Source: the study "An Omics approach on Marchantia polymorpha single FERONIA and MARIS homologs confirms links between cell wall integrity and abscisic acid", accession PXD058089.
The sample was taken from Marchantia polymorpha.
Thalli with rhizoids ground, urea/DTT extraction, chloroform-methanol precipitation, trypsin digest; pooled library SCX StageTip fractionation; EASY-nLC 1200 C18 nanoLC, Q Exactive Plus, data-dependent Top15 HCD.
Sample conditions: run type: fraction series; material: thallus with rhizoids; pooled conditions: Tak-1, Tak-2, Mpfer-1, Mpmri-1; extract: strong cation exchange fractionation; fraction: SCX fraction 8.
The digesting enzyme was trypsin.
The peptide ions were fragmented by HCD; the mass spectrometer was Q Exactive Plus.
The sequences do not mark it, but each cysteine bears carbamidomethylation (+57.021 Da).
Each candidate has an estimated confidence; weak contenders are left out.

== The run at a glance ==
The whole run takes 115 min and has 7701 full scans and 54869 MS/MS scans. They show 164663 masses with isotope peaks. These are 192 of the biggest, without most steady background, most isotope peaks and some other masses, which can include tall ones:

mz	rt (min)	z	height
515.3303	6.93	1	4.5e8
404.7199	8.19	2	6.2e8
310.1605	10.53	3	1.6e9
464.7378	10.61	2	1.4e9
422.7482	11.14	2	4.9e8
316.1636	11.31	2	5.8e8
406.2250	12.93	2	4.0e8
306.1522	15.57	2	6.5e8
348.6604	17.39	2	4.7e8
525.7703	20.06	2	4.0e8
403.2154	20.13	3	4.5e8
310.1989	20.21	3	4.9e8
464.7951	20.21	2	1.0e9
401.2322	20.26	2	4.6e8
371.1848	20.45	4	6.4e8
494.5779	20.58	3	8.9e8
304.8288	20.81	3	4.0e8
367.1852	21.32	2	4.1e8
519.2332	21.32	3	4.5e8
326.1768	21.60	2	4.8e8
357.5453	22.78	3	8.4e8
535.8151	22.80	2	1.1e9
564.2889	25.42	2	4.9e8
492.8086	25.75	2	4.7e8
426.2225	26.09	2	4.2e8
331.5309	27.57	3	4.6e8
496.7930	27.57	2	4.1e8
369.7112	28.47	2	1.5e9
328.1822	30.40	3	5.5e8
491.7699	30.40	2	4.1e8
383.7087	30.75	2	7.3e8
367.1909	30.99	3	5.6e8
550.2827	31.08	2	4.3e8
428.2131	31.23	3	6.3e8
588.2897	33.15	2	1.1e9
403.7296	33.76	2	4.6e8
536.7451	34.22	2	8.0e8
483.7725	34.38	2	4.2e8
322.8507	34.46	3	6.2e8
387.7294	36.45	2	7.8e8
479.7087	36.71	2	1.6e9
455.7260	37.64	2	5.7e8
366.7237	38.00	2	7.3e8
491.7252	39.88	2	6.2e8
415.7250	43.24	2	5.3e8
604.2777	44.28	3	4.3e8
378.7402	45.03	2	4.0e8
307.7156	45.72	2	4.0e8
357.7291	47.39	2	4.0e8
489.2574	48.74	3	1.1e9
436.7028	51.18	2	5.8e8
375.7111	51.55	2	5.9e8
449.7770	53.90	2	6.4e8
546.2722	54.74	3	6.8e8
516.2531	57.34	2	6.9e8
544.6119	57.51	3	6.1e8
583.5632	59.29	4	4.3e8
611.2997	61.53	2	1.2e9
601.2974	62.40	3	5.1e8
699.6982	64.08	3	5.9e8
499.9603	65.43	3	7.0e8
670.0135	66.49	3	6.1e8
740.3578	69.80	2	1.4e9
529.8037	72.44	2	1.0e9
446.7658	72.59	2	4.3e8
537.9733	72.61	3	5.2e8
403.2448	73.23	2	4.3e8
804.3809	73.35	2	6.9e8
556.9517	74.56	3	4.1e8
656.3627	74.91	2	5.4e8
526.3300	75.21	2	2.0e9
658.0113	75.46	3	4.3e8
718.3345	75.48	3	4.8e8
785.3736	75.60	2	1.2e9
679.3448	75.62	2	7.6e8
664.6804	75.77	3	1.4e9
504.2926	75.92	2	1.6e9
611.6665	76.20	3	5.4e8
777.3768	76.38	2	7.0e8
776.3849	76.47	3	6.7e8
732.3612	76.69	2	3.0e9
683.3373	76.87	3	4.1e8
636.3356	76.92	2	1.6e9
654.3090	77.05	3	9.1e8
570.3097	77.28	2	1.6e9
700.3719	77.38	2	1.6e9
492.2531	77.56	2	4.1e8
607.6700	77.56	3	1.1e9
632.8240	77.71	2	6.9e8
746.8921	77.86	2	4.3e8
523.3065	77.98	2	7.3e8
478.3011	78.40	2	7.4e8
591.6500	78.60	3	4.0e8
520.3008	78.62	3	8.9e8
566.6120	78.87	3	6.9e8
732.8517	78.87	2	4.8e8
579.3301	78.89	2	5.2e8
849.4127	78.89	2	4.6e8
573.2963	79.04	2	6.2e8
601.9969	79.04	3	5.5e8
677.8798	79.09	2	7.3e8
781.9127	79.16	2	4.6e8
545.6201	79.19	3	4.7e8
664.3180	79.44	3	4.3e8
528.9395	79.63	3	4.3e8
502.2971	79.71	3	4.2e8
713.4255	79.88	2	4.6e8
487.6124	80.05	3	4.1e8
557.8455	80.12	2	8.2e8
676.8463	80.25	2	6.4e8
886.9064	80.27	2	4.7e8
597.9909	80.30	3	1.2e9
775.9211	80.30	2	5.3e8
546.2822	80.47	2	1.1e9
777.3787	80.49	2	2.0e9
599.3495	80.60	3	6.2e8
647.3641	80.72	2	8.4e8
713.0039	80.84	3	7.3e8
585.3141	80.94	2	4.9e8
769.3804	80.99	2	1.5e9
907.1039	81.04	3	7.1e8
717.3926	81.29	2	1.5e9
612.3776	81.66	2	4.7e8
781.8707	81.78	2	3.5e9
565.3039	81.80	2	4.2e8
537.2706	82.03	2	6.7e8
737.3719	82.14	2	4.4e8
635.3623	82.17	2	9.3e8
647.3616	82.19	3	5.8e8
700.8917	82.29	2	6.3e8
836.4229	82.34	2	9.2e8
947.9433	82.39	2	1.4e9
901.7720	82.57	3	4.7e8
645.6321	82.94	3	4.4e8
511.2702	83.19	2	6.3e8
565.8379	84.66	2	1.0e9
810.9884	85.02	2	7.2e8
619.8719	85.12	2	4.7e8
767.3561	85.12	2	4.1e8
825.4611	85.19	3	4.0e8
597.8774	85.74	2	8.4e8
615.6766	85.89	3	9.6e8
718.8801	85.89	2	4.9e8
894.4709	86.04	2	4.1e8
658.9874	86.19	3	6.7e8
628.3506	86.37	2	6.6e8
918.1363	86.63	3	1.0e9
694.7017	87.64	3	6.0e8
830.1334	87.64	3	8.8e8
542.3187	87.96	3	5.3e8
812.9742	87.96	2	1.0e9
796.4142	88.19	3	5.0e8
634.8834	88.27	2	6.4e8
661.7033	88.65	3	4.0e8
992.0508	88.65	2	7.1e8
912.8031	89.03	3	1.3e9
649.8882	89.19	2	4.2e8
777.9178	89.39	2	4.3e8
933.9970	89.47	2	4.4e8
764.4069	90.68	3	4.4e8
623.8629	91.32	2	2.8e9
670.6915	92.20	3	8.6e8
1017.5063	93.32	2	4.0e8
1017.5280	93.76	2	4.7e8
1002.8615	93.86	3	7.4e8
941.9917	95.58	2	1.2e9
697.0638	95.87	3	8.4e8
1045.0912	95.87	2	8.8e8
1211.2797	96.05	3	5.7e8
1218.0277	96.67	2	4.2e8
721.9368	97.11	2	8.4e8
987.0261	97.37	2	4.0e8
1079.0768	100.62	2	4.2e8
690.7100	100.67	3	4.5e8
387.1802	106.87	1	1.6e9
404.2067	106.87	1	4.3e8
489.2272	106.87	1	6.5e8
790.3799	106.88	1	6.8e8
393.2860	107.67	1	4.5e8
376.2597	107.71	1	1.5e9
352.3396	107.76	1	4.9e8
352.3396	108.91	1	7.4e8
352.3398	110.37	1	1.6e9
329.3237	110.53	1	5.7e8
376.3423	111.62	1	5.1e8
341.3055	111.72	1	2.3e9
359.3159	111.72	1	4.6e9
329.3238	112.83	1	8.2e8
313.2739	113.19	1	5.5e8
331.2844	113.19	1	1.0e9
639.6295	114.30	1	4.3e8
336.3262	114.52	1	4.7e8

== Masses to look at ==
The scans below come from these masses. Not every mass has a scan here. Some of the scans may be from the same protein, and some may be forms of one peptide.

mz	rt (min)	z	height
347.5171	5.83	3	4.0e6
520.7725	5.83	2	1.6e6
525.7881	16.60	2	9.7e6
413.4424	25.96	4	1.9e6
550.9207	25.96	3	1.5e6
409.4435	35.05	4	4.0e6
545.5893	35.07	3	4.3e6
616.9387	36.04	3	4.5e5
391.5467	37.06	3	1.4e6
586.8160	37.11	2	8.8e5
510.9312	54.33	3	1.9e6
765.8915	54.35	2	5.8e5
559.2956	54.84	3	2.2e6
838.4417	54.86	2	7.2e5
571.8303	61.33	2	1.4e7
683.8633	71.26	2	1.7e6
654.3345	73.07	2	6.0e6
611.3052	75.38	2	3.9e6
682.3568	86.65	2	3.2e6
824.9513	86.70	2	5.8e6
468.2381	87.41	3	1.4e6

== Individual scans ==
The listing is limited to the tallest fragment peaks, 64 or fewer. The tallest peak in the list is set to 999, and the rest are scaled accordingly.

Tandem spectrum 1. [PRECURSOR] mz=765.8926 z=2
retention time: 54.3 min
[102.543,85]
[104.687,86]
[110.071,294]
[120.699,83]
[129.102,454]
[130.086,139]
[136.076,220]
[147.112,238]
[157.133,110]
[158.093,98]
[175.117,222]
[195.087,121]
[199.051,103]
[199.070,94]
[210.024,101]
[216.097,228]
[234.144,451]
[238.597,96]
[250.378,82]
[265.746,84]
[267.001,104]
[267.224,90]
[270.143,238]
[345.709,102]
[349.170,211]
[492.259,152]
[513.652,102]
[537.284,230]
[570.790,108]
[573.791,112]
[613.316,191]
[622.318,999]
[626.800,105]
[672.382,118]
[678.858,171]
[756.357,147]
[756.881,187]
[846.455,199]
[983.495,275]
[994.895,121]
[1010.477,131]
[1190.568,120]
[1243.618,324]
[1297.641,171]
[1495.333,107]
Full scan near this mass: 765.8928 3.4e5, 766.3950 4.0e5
Peak identities: 147.112 is y1 +K; 234.144 is y2 +S; 349.170 is y3 +D; 672.382 is y6 +PLI; 846.455 is y8 +SS; 492.259 is y9++ +H; 573.791 is y10++ +Y; 1243.618 is y11 +P; 622.318 is y11++; 678.858 is y12++ +L; 1297.641 is b12; 129.102 is y1-H2O; 130.086 is y1-NH3; 613.316 is y11-H2O++; 270.143 is b3-H2O; 756.881 is precursor-H2O++; 110.071 is Imm-H; 136.076 is Imm-Y
Leading candidate: SSLPYHSSPLIDSK
Confidence in the match: near certain
Source protein: SAC3/GANP/THP3 conserved domain-containing protein (AXG93_131s1390, A0A176W063)

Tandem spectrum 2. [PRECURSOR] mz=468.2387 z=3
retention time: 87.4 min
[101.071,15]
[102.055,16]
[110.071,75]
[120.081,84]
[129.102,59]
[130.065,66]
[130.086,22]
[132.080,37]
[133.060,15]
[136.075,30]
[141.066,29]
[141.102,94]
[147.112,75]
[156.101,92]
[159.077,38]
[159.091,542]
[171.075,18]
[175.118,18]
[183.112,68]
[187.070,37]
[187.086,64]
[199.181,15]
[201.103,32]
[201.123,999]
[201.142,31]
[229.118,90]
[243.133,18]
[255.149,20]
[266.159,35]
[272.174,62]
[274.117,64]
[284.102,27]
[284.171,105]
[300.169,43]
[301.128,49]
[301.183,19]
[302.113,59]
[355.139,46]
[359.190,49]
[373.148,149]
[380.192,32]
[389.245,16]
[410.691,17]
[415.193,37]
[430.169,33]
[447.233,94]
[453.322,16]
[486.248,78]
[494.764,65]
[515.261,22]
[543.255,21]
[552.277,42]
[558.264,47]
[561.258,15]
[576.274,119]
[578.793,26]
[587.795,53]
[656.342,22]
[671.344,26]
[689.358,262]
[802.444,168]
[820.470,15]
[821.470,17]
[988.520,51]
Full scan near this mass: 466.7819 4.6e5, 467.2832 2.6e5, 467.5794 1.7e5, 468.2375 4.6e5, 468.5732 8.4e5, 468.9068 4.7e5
Peak identities: 147.112 is y1 +K; 284.171 is y2 +H; 447.233 is y3 +Y; 576.274 is y4 +E; 689.358 is y5 +L; 802.444 is y6 +L; 988.520 is y7 +W; 494.764 is y7++; 552.277 is y8++ +D; 587.795 is y9++ +A; 229.118 is b2 +DI; 129.102 is y1-H2O; 130.086 is y1-NH3; 266.159 is y2-H2O; 558.264 is y4-H2O; 671.344 is y5-H2O; 486.248 is y7-NH3++; 578.793 is y9-H2O++; 201.123 is a2; 159.077 is internal-AD-CO; 187.070 is internal-AD; 243.133 is internal-LE; 272.174 is internal-WL-CO; 274.117 is internal-DW-CO; 300.169 is internal-WL; 301.128 is internal-YH; 302.113 is internal-DW; 373.148 is internal-ADW; 415.193 is internal-DWL; 430.169 is internal-EYH; 543.255 is internal-LEYH; 102.055 is Imm-E; 110.071 is Imm-H; 136.075 is Imm-Y; 159.091 is Imm-W
Leading candidate: DIADWLLEYHK
Confidence in the match: near certain
Source protein: Phytochrome (AXG93_4343s1370, A0A176VU89)

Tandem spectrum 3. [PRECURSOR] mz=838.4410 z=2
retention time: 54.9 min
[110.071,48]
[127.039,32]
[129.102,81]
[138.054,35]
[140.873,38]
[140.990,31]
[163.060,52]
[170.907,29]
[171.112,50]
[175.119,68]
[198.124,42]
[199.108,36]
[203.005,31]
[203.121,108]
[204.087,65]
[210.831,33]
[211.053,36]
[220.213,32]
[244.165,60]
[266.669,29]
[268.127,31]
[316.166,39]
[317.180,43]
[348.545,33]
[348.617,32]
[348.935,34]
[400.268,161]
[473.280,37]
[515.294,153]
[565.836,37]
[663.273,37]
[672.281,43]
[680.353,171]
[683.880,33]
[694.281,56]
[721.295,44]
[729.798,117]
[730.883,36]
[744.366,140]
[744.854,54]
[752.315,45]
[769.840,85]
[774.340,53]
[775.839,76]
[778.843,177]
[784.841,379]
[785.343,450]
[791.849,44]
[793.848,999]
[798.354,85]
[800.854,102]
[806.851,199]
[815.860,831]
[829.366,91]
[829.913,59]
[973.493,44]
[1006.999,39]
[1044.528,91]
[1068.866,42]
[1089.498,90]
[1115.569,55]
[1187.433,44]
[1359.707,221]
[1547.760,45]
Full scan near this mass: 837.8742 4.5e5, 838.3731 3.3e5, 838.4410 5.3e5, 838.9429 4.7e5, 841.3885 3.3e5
Peak identities: 175.119 is y1 +R; 473.280 is y4 +NAI; 973.493 is y9; 1044.528 is y10 +A; 1115.569 is y11 +A; 1359.707 is y13 +PF; 680.353 is y13++; 730.883 is y14++ +T; 1547.760 is y15 +S; 317.180 is b3 +KST; 198.124 is b2-H2O; 199.108 is b2-NH3; 829.913 is precursor-NH3++
Leading candidate: KSTPFAAQTAAENAIR
Confidence in the match: very likely
Source protein: Small ribosomal subunit protein uS11c (rps11, P06364)

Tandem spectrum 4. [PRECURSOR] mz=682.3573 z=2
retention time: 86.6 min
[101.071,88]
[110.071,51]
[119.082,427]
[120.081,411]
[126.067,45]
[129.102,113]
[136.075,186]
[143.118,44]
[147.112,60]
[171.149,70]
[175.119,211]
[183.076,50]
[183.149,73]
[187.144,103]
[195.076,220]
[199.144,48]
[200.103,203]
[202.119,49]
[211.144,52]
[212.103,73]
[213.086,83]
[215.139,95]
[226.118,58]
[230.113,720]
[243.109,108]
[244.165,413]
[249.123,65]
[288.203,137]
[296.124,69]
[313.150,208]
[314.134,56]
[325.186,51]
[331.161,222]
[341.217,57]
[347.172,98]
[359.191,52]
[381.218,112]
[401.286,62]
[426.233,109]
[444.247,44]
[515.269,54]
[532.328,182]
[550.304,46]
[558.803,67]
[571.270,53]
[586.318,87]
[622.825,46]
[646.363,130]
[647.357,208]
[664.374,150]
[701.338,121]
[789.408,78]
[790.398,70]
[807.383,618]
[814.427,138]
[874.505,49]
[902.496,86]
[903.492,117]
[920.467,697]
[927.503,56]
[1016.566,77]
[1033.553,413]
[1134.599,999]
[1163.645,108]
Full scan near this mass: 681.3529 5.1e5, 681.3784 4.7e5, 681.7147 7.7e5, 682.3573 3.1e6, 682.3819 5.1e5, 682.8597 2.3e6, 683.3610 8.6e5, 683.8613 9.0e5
Peak identities: 175.119 is y1 +R; 288.203 is y2 +L; 401.286 is y3 +L; 532.328 is y4 +M; 647.357 is y5 +D; 807.383 is y6 +C; 920.467 is y7 +L; 1033.553 is y8 +L; 1134.599 is y9 +T; 230.113 is b2 +TQ; 331.161 is b3 +T; 444.247 is b4 +L; 558.803 is y9-H2O++; 622.825 is y10-H2O++; 212.103 is b2-H2O; 213.086 is b2-NH3; 313.150 is b3-H2O; 314.134 is b3-NH3; 426.233 is b4-H2O; 202.119 is a2; 187.144 is internal-TL-CO; 215.139 is internal-TL; 101.071 is Imm-Q
Leading candidate: TQTLLCDMLLR
Confidence in the match: near certain
Source protein: Phytochrome (AXG93_4343s1370, A0A176VU89)

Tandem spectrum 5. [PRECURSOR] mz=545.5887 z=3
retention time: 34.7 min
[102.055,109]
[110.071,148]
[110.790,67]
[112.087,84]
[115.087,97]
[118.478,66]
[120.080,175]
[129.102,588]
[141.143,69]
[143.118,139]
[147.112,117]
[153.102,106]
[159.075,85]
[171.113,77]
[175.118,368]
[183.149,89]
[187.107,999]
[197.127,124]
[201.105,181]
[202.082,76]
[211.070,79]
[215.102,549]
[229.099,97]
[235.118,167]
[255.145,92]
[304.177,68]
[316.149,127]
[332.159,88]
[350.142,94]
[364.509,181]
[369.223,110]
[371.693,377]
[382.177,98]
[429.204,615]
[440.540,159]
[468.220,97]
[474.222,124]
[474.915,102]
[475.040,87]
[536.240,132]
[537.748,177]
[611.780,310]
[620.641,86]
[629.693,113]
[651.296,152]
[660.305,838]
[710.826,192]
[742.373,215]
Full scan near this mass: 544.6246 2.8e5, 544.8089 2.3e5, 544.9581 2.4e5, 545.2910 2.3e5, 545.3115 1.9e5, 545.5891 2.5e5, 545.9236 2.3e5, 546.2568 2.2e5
Peak identities: 175.118 is y1 +R; 369.223 is y3 +PP; 742.373 is y6 +GCR; 371.693 is y6++; 429.204 is y7++ +N[+0.9840]; 611.780 is y10++ +MPH; 660.305 is y11++ +P; 440.540 is y11+++; 710.826 is y12++ +T; 474.222 is y12+++; 215.102 is b2 +DV; 316.149 is b3 +T; 255.145 is y2-NH3; 537.748 is y9-NH3++; 187.107 is a2; 201.105 is internal-PM-CO; 229.099 is internal-PM; 235.118 is internal-PH; 350.142 is internal-PHN[+0.9840]; 110.071 is Imm-H; 112.087 is Imm-R-NH3
Leading candidate: DVTPMPHN[+0.9840]GCRPPR
Confidence in the match: near certain
Source protein: Small ribosomal subunit protein uS11c (rps11, P06364)

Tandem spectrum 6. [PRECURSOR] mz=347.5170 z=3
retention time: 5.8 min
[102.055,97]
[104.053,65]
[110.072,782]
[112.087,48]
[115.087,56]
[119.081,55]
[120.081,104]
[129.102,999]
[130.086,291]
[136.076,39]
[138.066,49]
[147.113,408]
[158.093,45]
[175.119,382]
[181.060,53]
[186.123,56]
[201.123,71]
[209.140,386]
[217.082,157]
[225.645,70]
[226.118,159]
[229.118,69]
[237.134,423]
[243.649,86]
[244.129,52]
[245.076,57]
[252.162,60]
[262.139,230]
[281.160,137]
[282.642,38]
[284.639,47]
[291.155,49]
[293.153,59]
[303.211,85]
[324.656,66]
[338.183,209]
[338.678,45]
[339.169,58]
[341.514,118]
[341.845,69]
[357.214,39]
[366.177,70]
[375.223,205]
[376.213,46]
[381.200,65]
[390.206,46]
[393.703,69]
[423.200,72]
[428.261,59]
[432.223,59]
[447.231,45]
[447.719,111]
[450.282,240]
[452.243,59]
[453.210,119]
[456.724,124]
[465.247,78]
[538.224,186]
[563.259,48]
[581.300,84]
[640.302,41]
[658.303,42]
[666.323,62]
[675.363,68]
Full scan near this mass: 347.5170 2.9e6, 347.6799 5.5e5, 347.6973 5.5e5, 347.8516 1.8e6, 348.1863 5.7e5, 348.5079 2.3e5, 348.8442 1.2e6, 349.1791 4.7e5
Peak identities: 147.113 is y1 +K; 262.139 is y2 +D; 375.223 is y3 +L; 252.162 is y4++ +K; 675.363 is y6 +GD; 338.183 is y6++; 452.243 is y8++ +VE; 237.134 is b2 +HV; 366.177 is b3 +E; 423.200 is b4 +G; 538.224 is b5 +D; 666.323 is b6 +K; 390.206 is b7++ +L; 447.719 is b8++ +D; 129.102 is y1-H2O; 130.086 is y1-NH3; 244.129 is y2-H2O; 357.214 is y3-H2O; 243.649 is y4-NH3++; 393.703 is y7-H2O++; 324.656 is b6-H2O++; 381.200 is b7-H2O++; 209.140 is a2; 341.514 is precursor-H2O+++; 341.845 is precursor-NH3+++; 201.123 is internal-VE-CO; 229.118 is internal-VE; 102.055 is Imm-E; 110.072 is Imm-H
Leading candidate: HVEGDKLDK
Confidence in the match: near certain
Source protein: Arp2/3 complex 34 kDa subunit (Mp_1g13680, A0AAF6APT5)

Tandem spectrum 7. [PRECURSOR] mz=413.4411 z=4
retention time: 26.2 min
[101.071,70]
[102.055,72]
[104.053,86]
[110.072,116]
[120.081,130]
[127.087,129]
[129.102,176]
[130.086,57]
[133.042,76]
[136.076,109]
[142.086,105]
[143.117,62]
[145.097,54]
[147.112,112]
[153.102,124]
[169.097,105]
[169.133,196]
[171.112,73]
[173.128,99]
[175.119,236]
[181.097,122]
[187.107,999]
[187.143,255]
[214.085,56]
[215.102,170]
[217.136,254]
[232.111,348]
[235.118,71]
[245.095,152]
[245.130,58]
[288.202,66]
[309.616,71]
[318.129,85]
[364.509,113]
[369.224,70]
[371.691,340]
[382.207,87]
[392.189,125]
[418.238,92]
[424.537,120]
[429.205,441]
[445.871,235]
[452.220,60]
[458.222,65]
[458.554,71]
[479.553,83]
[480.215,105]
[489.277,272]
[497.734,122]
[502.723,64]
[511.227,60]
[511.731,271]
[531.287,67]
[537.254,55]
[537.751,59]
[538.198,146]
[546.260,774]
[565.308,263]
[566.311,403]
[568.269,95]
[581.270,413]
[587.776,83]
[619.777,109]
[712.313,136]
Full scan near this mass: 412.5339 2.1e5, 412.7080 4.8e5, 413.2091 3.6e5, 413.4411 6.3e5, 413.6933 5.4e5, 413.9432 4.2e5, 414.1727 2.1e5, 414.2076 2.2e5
Against scan 5, this peptide measures about 15.99 Da heavier. The peaks in common include that scan's b2, y1, y3, y6++ and y7++. Moved by the same mass, divided by the ion's charge: scan 5's y10++ to 619.777, y11+++ to 445.871, y12+++ to 479.553.
Peak identities: 175.119 is y1 +R; 369.224 is y3 +PP; 371.691 is y6++ +GCR; 429.205 is y7++ +N[+0.9840]; 497.734 is y8++ +H; 546.260 is y9++ +P; 364.509 is y9+++; 619.777 is y10++ +M[+15.9949]; 445.871 is y11+++ +P; 479.553 is y12+++ +T; 215.102 is b2 +DV; 537.751 is y9-NH3++; 587.776 is y10-CH4SO++; 187.107 is a2; 104.053 is Imm-M; 110.072 is Imm-H; 133.042 is Imm-C(cam)
Leading candidate: DVTPM[+15.9949]PHN[+0.9840]GCRPPR
Confidence in the match: near certain
Source protein: Small ribosomal subunit protein uS11c (rps11, P06364)

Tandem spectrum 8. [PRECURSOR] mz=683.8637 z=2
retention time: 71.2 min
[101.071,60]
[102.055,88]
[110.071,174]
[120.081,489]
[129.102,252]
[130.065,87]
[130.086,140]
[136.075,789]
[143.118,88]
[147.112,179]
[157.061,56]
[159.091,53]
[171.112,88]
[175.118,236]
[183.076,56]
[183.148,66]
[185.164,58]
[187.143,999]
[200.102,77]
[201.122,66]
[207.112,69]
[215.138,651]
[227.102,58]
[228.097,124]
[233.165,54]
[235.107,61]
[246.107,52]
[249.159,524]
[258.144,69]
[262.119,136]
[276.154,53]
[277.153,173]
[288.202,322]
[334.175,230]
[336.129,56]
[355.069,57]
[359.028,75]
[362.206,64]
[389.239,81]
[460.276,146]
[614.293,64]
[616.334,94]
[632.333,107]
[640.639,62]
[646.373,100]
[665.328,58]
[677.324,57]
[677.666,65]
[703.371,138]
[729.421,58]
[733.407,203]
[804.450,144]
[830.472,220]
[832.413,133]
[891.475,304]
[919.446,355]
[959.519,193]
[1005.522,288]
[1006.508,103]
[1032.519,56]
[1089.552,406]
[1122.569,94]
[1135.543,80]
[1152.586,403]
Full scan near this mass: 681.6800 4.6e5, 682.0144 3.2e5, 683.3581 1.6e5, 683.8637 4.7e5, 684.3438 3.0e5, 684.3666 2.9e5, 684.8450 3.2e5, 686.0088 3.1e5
Peak identities: 147.112 is y1 +K; 276.154 is y2 +E; 389.239 is y3 +L; 460.276 is y4 +A; 646.373 is y6 +SV; 733.407 is y7 +S; 804.450 is y8 +A; 891.475 is y9 +S; 1005.522 is y10 +N; 1152.586 is y11 +F; 215.138 is b2 +TL; 362.206 is b3 +F; 129.102 is y1-H2O; 130.086 is y1-NH3; 258.144 is y2-H2O; 187.143 is a2; 143.118 is internal-VA-CO; 171.112 is internal-VA; 228.097 is internal-SAS-H2O; 246.107 is internal-SAS; 262.119 is internal-FN; 102.055 is Imm-E; 120.081 is Imm-F
Leading candidate: TLFNSASSVALEK
Confidence in the match: near certain
Source protein: Phytochrome (AXG93_4343s1370, A0A176VU89)

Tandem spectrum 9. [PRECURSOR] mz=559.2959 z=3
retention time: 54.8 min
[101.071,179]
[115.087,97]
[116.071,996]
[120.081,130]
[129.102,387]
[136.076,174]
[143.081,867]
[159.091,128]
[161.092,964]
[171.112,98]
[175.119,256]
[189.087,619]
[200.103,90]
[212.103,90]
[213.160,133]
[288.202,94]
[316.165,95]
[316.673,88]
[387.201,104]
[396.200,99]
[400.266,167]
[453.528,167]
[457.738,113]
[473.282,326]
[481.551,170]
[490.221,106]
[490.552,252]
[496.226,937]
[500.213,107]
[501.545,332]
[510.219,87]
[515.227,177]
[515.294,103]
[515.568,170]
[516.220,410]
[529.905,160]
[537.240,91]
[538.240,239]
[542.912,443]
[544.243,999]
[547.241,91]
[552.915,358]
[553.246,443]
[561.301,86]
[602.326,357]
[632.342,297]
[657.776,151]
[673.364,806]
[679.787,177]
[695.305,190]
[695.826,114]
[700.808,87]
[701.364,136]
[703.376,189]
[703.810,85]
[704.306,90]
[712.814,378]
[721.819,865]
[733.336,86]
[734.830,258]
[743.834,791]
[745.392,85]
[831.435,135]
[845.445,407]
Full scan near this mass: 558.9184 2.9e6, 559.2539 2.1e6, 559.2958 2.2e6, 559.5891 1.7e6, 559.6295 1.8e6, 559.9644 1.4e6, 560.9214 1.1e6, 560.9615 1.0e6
Peak identities: 175.119 is y1 +R; 288.202 is y2 +I; 473.282 is y4 +NA; 602.326 is y5 +E; 673.364 is y6 +A; 845.445 is y8 +TA; 159.091 is b3++ +KST; 561.301 is b5 +PF; 632.342 is b6 +A; 316.673 is b6++; 703.376 is b7 +A; 831.435 is b8 +Q; 457.738 is b9-H2O++; 101.071 is Imm-Q; 120.081 is Imm-F
Leading candidate: KSTPFAAQTAAENAIR
Confidence in the match: near certain
Source protein: Small ribosomal subunit protein uS11c (rps11, P06364)

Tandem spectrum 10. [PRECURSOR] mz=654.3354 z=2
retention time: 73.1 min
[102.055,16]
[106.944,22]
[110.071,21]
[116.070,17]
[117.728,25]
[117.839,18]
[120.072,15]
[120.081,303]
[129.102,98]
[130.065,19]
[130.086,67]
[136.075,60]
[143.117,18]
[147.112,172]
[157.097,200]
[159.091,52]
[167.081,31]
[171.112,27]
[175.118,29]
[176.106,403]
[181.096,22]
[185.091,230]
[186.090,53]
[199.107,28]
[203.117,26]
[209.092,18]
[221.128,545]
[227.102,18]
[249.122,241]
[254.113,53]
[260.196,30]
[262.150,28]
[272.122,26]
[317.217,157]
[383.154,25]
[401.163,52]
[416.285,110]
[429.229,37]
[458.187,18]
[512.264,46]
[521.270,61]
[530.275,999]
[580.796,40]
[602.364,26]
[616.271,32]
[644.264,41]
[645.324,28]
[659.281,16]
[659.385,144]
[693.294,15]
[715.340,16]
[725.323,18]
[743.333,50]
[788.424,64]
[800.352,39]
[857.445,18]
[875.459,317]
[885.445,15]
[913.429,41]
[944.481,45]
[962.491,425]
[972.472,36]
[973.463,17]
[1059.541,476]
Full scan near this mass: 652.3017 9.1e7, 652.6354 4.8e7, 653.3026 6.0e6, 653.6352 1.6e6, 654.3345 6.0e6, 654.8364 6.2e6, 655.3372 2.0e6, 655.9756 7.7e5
Peak identities: 147.112 is y1 +K; 260.196 is y2 +I; 317.217 is y3 +G; 416.285 is y4 +V; 602.364 is y5 +W; 659.385 is y6 +G; 788.424 is y7 +E; 875.459 is y8 +S; 962.491 is y9 +S; 1059.541 is y10 +P; 530.275 is y10++; 580.796 is y11++ +T; 249.122 is b2 +FT; 129.102 is y1-H2O; 130.086 is y1-NH3; 857.445 is y8-H2O; 429.229 is y8-H2O++; 944.481 is y9-H2O; 521.270 is y10-H2O++; 221.128 is a2; 645.324 is precursor-H2O++; 143.117 is internal-GI-CO; 157.097 is internal-VG; 167.081 is internal-PS-H2O; 171.112 is internal-GI; 181.096 is internal-TP-H2O; 185.091 is internal-PS; 199.107 is internal-TP; 254.113 is internal-PSS-H2O; 272.122 is internal-PSS; 401.163 is internal-PSSE; 458.187 is internal-PSSEG; 644.264 is internal-PSSEGW; 102.055 is Imm-E; 120.081 is Imm-F; 159.091 is Imm-W
Leading candidate: FTPSSEGWVGIK
Confidence in the match: near certain
Source protein: Phytochrome (AXG93_4343s1370, A0A176VU89)

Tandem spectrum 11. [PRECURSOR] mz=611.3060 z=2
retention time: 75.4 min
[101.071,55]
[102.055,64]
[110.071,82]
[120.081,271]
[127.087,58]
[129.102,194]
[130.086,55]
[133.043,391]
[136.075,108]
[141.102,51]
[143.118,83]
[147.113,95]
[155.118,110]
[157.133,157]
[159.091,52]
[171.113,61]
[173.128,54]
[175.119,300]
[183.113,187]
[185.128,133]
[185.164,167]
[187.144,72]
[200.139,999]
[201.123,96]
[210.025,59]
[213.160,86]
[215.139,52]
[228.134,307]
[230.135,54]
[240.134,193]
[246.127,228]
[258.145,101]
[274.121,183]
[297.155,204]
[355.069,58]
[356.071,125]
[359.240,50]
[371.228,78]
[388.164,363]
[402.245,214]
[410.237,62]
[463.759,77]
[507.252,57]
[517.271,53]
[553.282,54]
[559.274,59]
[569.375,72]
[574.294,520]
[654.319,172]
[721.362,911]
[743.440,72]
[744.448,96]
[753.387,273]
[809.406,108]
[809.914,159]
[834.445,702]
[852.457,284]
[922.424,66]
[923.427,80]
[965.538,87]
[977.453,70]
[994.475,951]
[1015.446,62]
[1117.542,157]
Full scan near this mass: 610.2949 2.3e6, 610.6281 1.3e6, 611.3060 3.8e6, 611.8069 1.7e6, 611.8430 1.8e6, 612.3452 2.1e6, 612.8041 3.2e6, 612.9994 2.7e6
Peak identities: 175.119 is y1 +R; 402.245 is y3 +QV; 517.271 is y4 +D; 574.294 is y5 +G; 721.362 is y6 +F; 834.445 is y7 +L; 994.475 is y8 +C; 228.134 is b2 +NL; 388.164 is b3 +C; 977.453 is y8-NH3; 200.139 is a2; 246.127 is internal-LC-CO; 274.121 is internal-LC; 101.071 is Imm-Q; 120.081 is Imm-F; 133.043 is Imm-C(cam)
Leading candidate: NLCLFGDQVR
Confidence in the match: near certain
Source protein: Phytochrome (AXG93_4343s1370, A0A176VU89)

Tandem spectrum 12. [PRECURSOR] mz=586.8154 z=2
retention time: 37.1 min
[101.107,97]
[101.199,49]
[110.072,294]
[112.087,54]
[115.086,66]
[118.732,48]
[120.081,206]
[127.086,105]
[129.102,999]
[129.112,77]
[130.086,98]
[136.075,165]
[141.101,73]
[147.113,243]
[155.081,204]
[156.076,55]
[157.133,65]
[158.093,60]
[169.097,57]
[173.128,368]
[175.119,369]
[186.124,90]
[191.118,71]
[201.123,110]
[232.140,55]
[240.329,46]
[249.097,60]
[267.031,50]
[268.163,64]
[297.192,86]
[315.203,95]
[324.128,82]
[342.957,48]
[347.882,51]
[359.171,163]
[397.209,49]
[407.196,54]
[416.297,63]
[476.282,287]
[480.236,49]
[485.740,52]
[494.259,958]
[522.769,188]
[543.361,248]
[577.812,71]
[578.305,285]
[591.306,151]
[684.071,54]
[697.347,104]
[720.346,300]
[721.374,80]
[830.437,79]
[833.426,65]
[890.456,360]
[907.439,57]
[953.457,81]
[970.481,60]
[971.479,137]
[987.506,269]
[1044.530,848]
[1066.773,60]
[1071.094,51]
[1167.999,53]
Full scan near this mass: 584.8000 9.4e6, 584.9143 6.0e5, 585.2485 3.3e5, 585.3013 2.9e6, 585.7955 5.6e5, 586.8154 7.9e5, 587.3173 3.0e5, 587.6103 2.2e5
Peak identities: 175.119 is y1 +R; 476.282 is y4 +SLT; 591.306 is y5 +D; 720.346 is y6 +E; 833.426 is y7 +L; 890.456 is y8 +G; 987.506 is y9 +P; 494.259 is y9++; 1044.530 is y10 +G; 522.769 is y10++; 186.124 is b2 +KG; 697.347 is b7; 158.093 is y1-NH3; 970.481 is y9-NH3; 485.740 is y9-NH3++; 169.097 is b2-NH3; 101.107 is a1; 577.812 is precursor-H2O++; 578.305 is precursor-NH3++; 127.086 is internal-GP-CO; 155.081 is internal-GP; 173.128 is internal-SL-CO; 201.123 is internal-SL; 268.163 is internal-PGL; 397.209 is internal-PGLE; 112.087 is Imm-R-NH3; 129.112 is Imm-R
Leading candidate: KGPGLEDSLTR
Confidence in the match: near certain
Source protein: SAC3/GANP/THP3 conserved domain-containing protein (AXG93_131s1390, A0A176W063)

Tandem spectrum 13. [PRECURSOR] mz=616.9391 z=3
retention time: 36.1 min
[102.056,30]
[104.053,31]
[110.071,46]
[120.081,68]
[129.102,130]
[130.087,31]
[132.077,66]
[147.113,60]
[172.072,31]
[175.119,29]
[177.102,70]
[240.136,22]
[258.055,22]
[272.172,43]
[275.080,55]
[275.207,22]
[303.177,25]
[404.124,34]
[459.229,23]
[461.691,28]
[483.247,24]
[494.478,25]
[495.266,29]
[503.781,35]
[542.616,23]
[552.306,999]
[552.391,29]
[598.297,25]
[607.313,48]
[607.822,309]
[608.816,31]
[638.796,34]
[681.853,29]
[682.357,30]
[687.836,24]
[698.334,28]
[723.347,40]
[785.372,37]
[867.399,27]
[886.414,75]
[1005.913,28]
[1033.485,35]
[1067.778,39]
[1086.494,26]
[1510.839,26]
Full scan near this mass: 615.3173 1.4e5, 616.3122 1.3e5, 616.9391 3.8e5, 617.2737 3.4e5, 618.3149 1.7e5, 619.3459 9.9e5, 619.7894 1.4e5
Peak identities: 175.119 is y1 +R; 483.247 is y4 +GHN; 698.334 is y6 +SQ; 785.372 is y7 +S; 886.414 is y8 +T; 1033.485 is y9 +F; 687.836 is y13++; 723.347 is y14++ +A; 275.080 is b2 +NC; 404.124 is b3 +E; 1086.494 is y10-H2O; 258.055 is b2-NH3; 102.056 is Imm-E; 110.071 is Imm-H; 120.081 is Imm-F
Leading candidate: NCEAVGNAFTSSQGHNR
Confidence in the match: near certain
Source protein: Diphthine--ammonia ligase (Mp_5g04820, A0AAF6BF05)

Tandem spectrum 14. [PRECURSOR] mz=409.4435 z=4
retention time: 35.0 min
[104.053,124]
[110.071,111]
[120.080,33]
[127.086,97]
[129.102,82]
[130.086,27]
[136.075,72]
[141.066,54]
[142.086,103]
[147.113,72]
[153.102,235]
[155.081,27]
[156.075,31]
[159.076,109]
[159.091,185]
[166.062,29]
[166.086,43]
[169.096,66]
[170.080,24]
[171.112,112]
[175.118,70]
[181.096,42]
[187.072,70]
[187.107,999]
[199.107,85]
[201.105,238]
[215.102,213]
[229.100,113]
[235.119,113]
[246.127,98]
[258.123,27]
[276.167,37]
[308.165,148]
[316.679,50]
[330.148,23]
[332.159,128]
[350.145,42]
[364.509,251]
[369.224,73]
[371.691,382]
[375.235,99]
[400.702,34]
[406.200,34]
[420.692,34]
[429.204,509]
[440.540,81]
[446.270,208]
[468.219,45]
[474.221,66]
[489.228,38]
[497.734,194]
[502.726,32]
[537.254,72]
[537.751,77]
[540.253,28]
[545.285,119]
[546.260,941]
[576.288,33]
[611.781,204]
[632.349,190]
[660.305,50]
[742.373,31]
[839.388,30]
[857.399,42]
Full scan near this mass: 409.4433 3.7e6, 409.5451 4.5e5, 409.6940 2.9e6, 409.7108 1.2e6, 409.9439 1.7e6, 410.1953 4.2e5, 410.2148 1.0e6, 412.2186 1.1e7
Same neutral mass as scan 5, at another charge and at about the same time. Shared peaks include that scan's y3, y6, y6++, y7++, y10++, y11++, y11+++ and y12+++.
Peak identities: 175.118 is y1 +R; 369.224 is y3 +PP; 742.373 is y6 +GCR; 371.691 is y6++; 857.399 is y7 +N[+0.9840]; 429.204 is y7++; 497.734 is y8++ +H; 332.159 is y8+++; 546.260 is y9++ +P; 364.509 is y9+++; 611.781 is y10++ +M; 660.305 is y11++ +P; 440.540 is y11+++; 474.221 is y12+++ +T; 215.102 is b2 +DV; 420.692 is y7-NH3++; 537.751 is y9-NH3++; 187.107 is a2; 171.112 is internal-TP-CO; 181.096 is internal-TP-H2O; 199.107 is internal-TP; 201.105 is internal-PM-CO; 229.100 is internal-PM; 235.119 is internal-PH; 330.148 is internal-TPM; 350.145 is internal-PHN[+0.9840]; 104.053 is Imm-M; 110.071 is Imm-H
Leading candidate: DVTPMPHN[+0.9840]GCRPPR
Confidence in the match: near certain
Source protein: Small ribosomal subunit protein uS11c (rps11, P06364)

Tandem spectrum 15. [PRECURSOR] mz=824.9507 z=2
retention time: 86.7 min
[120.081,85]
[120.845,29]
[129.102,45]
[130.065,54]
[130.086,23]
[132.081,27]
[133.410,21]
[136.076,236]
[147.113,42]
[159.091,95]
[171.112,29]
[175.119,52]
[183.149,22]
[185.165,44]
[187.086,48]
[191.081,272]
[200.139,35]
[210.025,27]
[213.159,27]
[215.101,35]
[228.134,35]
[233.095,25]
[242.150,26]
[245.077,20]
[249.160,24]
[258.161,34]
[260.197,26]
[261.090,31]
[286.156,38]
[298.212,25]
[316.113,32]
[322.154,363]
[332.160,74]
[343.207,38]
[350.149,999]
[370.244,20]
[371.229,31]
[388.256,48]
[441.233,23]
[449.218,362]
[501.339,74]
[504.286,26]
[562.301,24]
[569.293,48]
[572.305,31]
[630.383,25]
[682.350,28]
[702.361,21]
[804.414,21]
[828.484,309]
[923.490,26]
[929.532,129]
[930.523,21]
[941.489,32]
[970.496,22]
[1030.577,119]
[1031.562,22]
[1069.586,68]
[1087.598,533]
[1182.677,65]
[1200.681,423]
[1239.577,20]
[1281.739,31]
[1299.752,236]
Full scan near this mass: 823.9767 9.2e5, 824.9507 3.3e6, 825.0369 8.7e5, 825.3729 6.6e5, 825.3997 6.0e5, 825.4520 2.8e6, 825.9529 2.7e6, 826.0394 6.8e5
Peak identities: 147.113 is y1 +K; 260.197 is y2 +I; 388.256 is y3 +Q; 501.339 is y4 +L; 630.383 is y5 +E; 828.484 is y7 +PT; 929.532 is y8 +T; 1030.577 is y9 +T; 1087.598 is y10 +G; 1200.681 is y11 +L; 1299.752 is y12 +V; 350.149 is b2 +YW; 449.218 is b3 +V; 562.301 is b4 +L; 129.102 is y1-H2O; 130.086 is y1-NH3; 370.244 is y3-H2O; 371.229 is y3-NH3; 1069.586 is y10-H2O; 1182.677 is y11-H2O; 1281.739 is y12-H2O; 702.361 is b6-H2O; 322.154 is a2; 171.112 is internal-LG; 185.165 is internal-VL-CO; 213.159 is internal-VL; 242.150 is internal-LQ; 258.161 is internal-WV-CO; 286.156 is internal-WV; 441.233 is internal-PTEL; 569.293 is internal-PTELQ; 136.076 is Imm-Y; 159.091 is Imm-W
Leading candidate: YWVLGTTPTELQIK
Confidence in the match: near certain
Source protein: Phytochrome (AXG93_4343s1370, A0A176VU89)

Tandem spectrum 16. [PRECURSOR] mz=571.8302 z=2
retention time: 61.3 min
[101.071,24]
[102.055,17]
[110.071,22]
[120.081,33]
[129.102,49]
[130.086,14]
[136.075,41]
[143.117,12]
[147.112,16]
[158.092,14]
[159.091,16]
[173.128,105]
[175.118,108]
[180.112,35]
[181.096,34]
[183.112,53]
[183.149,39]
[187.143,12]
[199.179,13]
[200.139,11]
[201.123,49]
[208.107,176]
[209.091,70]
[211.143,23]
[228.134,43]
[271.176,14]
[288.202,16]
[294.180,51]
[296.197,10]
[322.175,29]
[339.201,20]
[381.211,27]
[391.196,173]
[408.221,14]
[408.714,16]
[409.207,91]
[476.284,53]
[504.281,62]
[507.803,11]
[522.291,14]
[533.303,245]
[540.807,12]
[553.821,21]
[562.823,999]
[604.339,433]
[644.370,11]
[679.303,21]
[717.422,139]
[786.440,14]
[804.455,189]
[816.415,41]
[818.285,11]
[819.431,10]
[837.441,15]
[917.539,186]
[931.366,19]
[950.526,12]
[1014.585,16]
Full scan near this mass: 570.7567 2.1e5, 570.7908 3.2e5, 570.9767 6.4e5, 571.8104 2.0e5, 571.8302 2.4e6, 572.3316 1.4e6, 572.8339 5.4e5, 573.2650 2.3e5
Peak identities: 175.118 is y1 +R; 288.202 is y2 +L; 476.284 is y4 +ST; 533.303 is y5 +G; 604.339 is y6 +A; 717.422 is y7 +L; 804.455 is y8 +S; 917.539 is y9 +L; 1014.585 is y10 +P; 507.803 is y10++; 339.201 is b3 +QPL; 158.092 is y1-NH3; 271.176 is y2-NH3; 786.440 is y8-H2O; 208.107 is b2-H2O; 209.091 is b2-NH3; 322.175 is b3-NH3; 408.221 is b4-H2O; 409.207 is b4-NH3; 522.291 is b5-NH3; 837.441 is b9-H2O; 950.526 is b10-H2O; 101.071 is a1; 562.823 is precursor-H2O++; 173.128 is internal-LS-CO; 183.112 is internal-LS-H2O; 183.149 is internal-PL-CO; 201.123 is internal-LS; 211.143 is internal-PL
Leading candidate: QPLSLAGSTLR
Confidence in the match: near certain
Source protein: Phytochrome (AXG93_4343s1370, A0A176VU89)

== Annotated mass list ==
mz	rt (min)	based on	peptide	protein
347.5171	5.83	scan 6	HVEGDKLDK	Arp2/3 complex 34 kDa subunit (A0AAF6APT5)
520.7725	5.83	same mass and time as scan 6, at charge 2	HVEGDKLDK	Arp2/3 complex 34 kDa subunit (A0AAF6APT5)
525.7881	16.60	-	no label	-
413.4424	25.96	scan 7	DVTPM[+15.9949]PHN[+0.9840]GCRPPR	rps11
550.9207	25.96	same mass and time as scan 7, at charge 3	DVTPM[+15.9949]PHN[+0.9840]GCRPPR	rps11
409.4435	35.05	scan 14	DVTPMPHN[+0.9840]GCRPPR	rps11
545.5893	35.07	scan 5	DVTPMPHN[+0.9840]GCRPPR	rps11
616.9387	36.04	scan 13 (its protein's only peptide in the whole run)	NCEAVGNAFTSSQGHNR	Diphthine--ammonia ligase (A0AAF6BF05) (rests on one peptide)
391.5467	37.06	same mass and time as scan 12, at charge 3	KGPGLEDSLTR	SAC3/GANP/THP3 conserved domain-containing protein (A0A176W063)
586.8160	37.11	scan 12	KGPGLEDSLTR	SAC3/GANP/THP3 conserved domain-containing protein (A0A176W063)
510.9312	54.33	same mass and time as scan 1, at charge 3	SSLPYHSSPLIDSK	SAC3/GANP/THP3 conserved domain-containing protein (A0A176W063)
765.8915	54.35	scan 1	SSLPYHSSPLIDSK	SAC3/GANP/THP3 conserved domain-containing protein (A0A176W063)
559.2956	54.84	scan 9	KSTPFAAQTAAENAIR	rps11
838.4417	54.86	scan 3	KSTPFAAQTAAENAIR	rps11
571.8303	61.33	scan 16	QPLSLAGSTLR	Phytochrome (A0A176VU89)
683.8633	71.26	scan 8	TLFNSASSVALEK	Phytochrome (A0A176VU89)
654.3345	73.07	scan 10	FTPSSEGWVGIK	Phytochrome (A0A176VU89)
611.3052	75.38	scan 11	NLCLFGDQVR	Phytochrome (A0A176VU89)
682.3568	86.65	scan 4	TQTLLCDMLLR	Phytochrome (A0A176VU89)
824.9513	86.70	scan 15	YWVLGTTPTELQIK	Phytochrome (A0A176VU89)
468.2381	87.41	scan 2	DIADWLLEYHK	Phytochrome (A0A176VU89)

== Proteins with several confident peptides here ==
- Scans 1 and 12: 2 peptides of SAC3/GANP/THP3 conserved domain-containing protein (AXG93_131s1390, A0A176W063). These scans cover residues 702-712 and 1137-1150 of its 1166 residues.
- Scans 2, 4, 8, 10, 11, 15 and 16: 7 peptides of Phytochrome (AXG93_4343s1370, A0A176VU89). These scans cover residues 130-142, 307-317, 412-422, 452-476, 998-1007 and 1022-1033 of its 1126 residues.
- Scans 3, 5, 7, 9 and 14: 2 peptides of Small ribosomal subunit protein uS11c (rps11, P06364). These scans cover residues 58-73 and 113-126 of its 130 residues.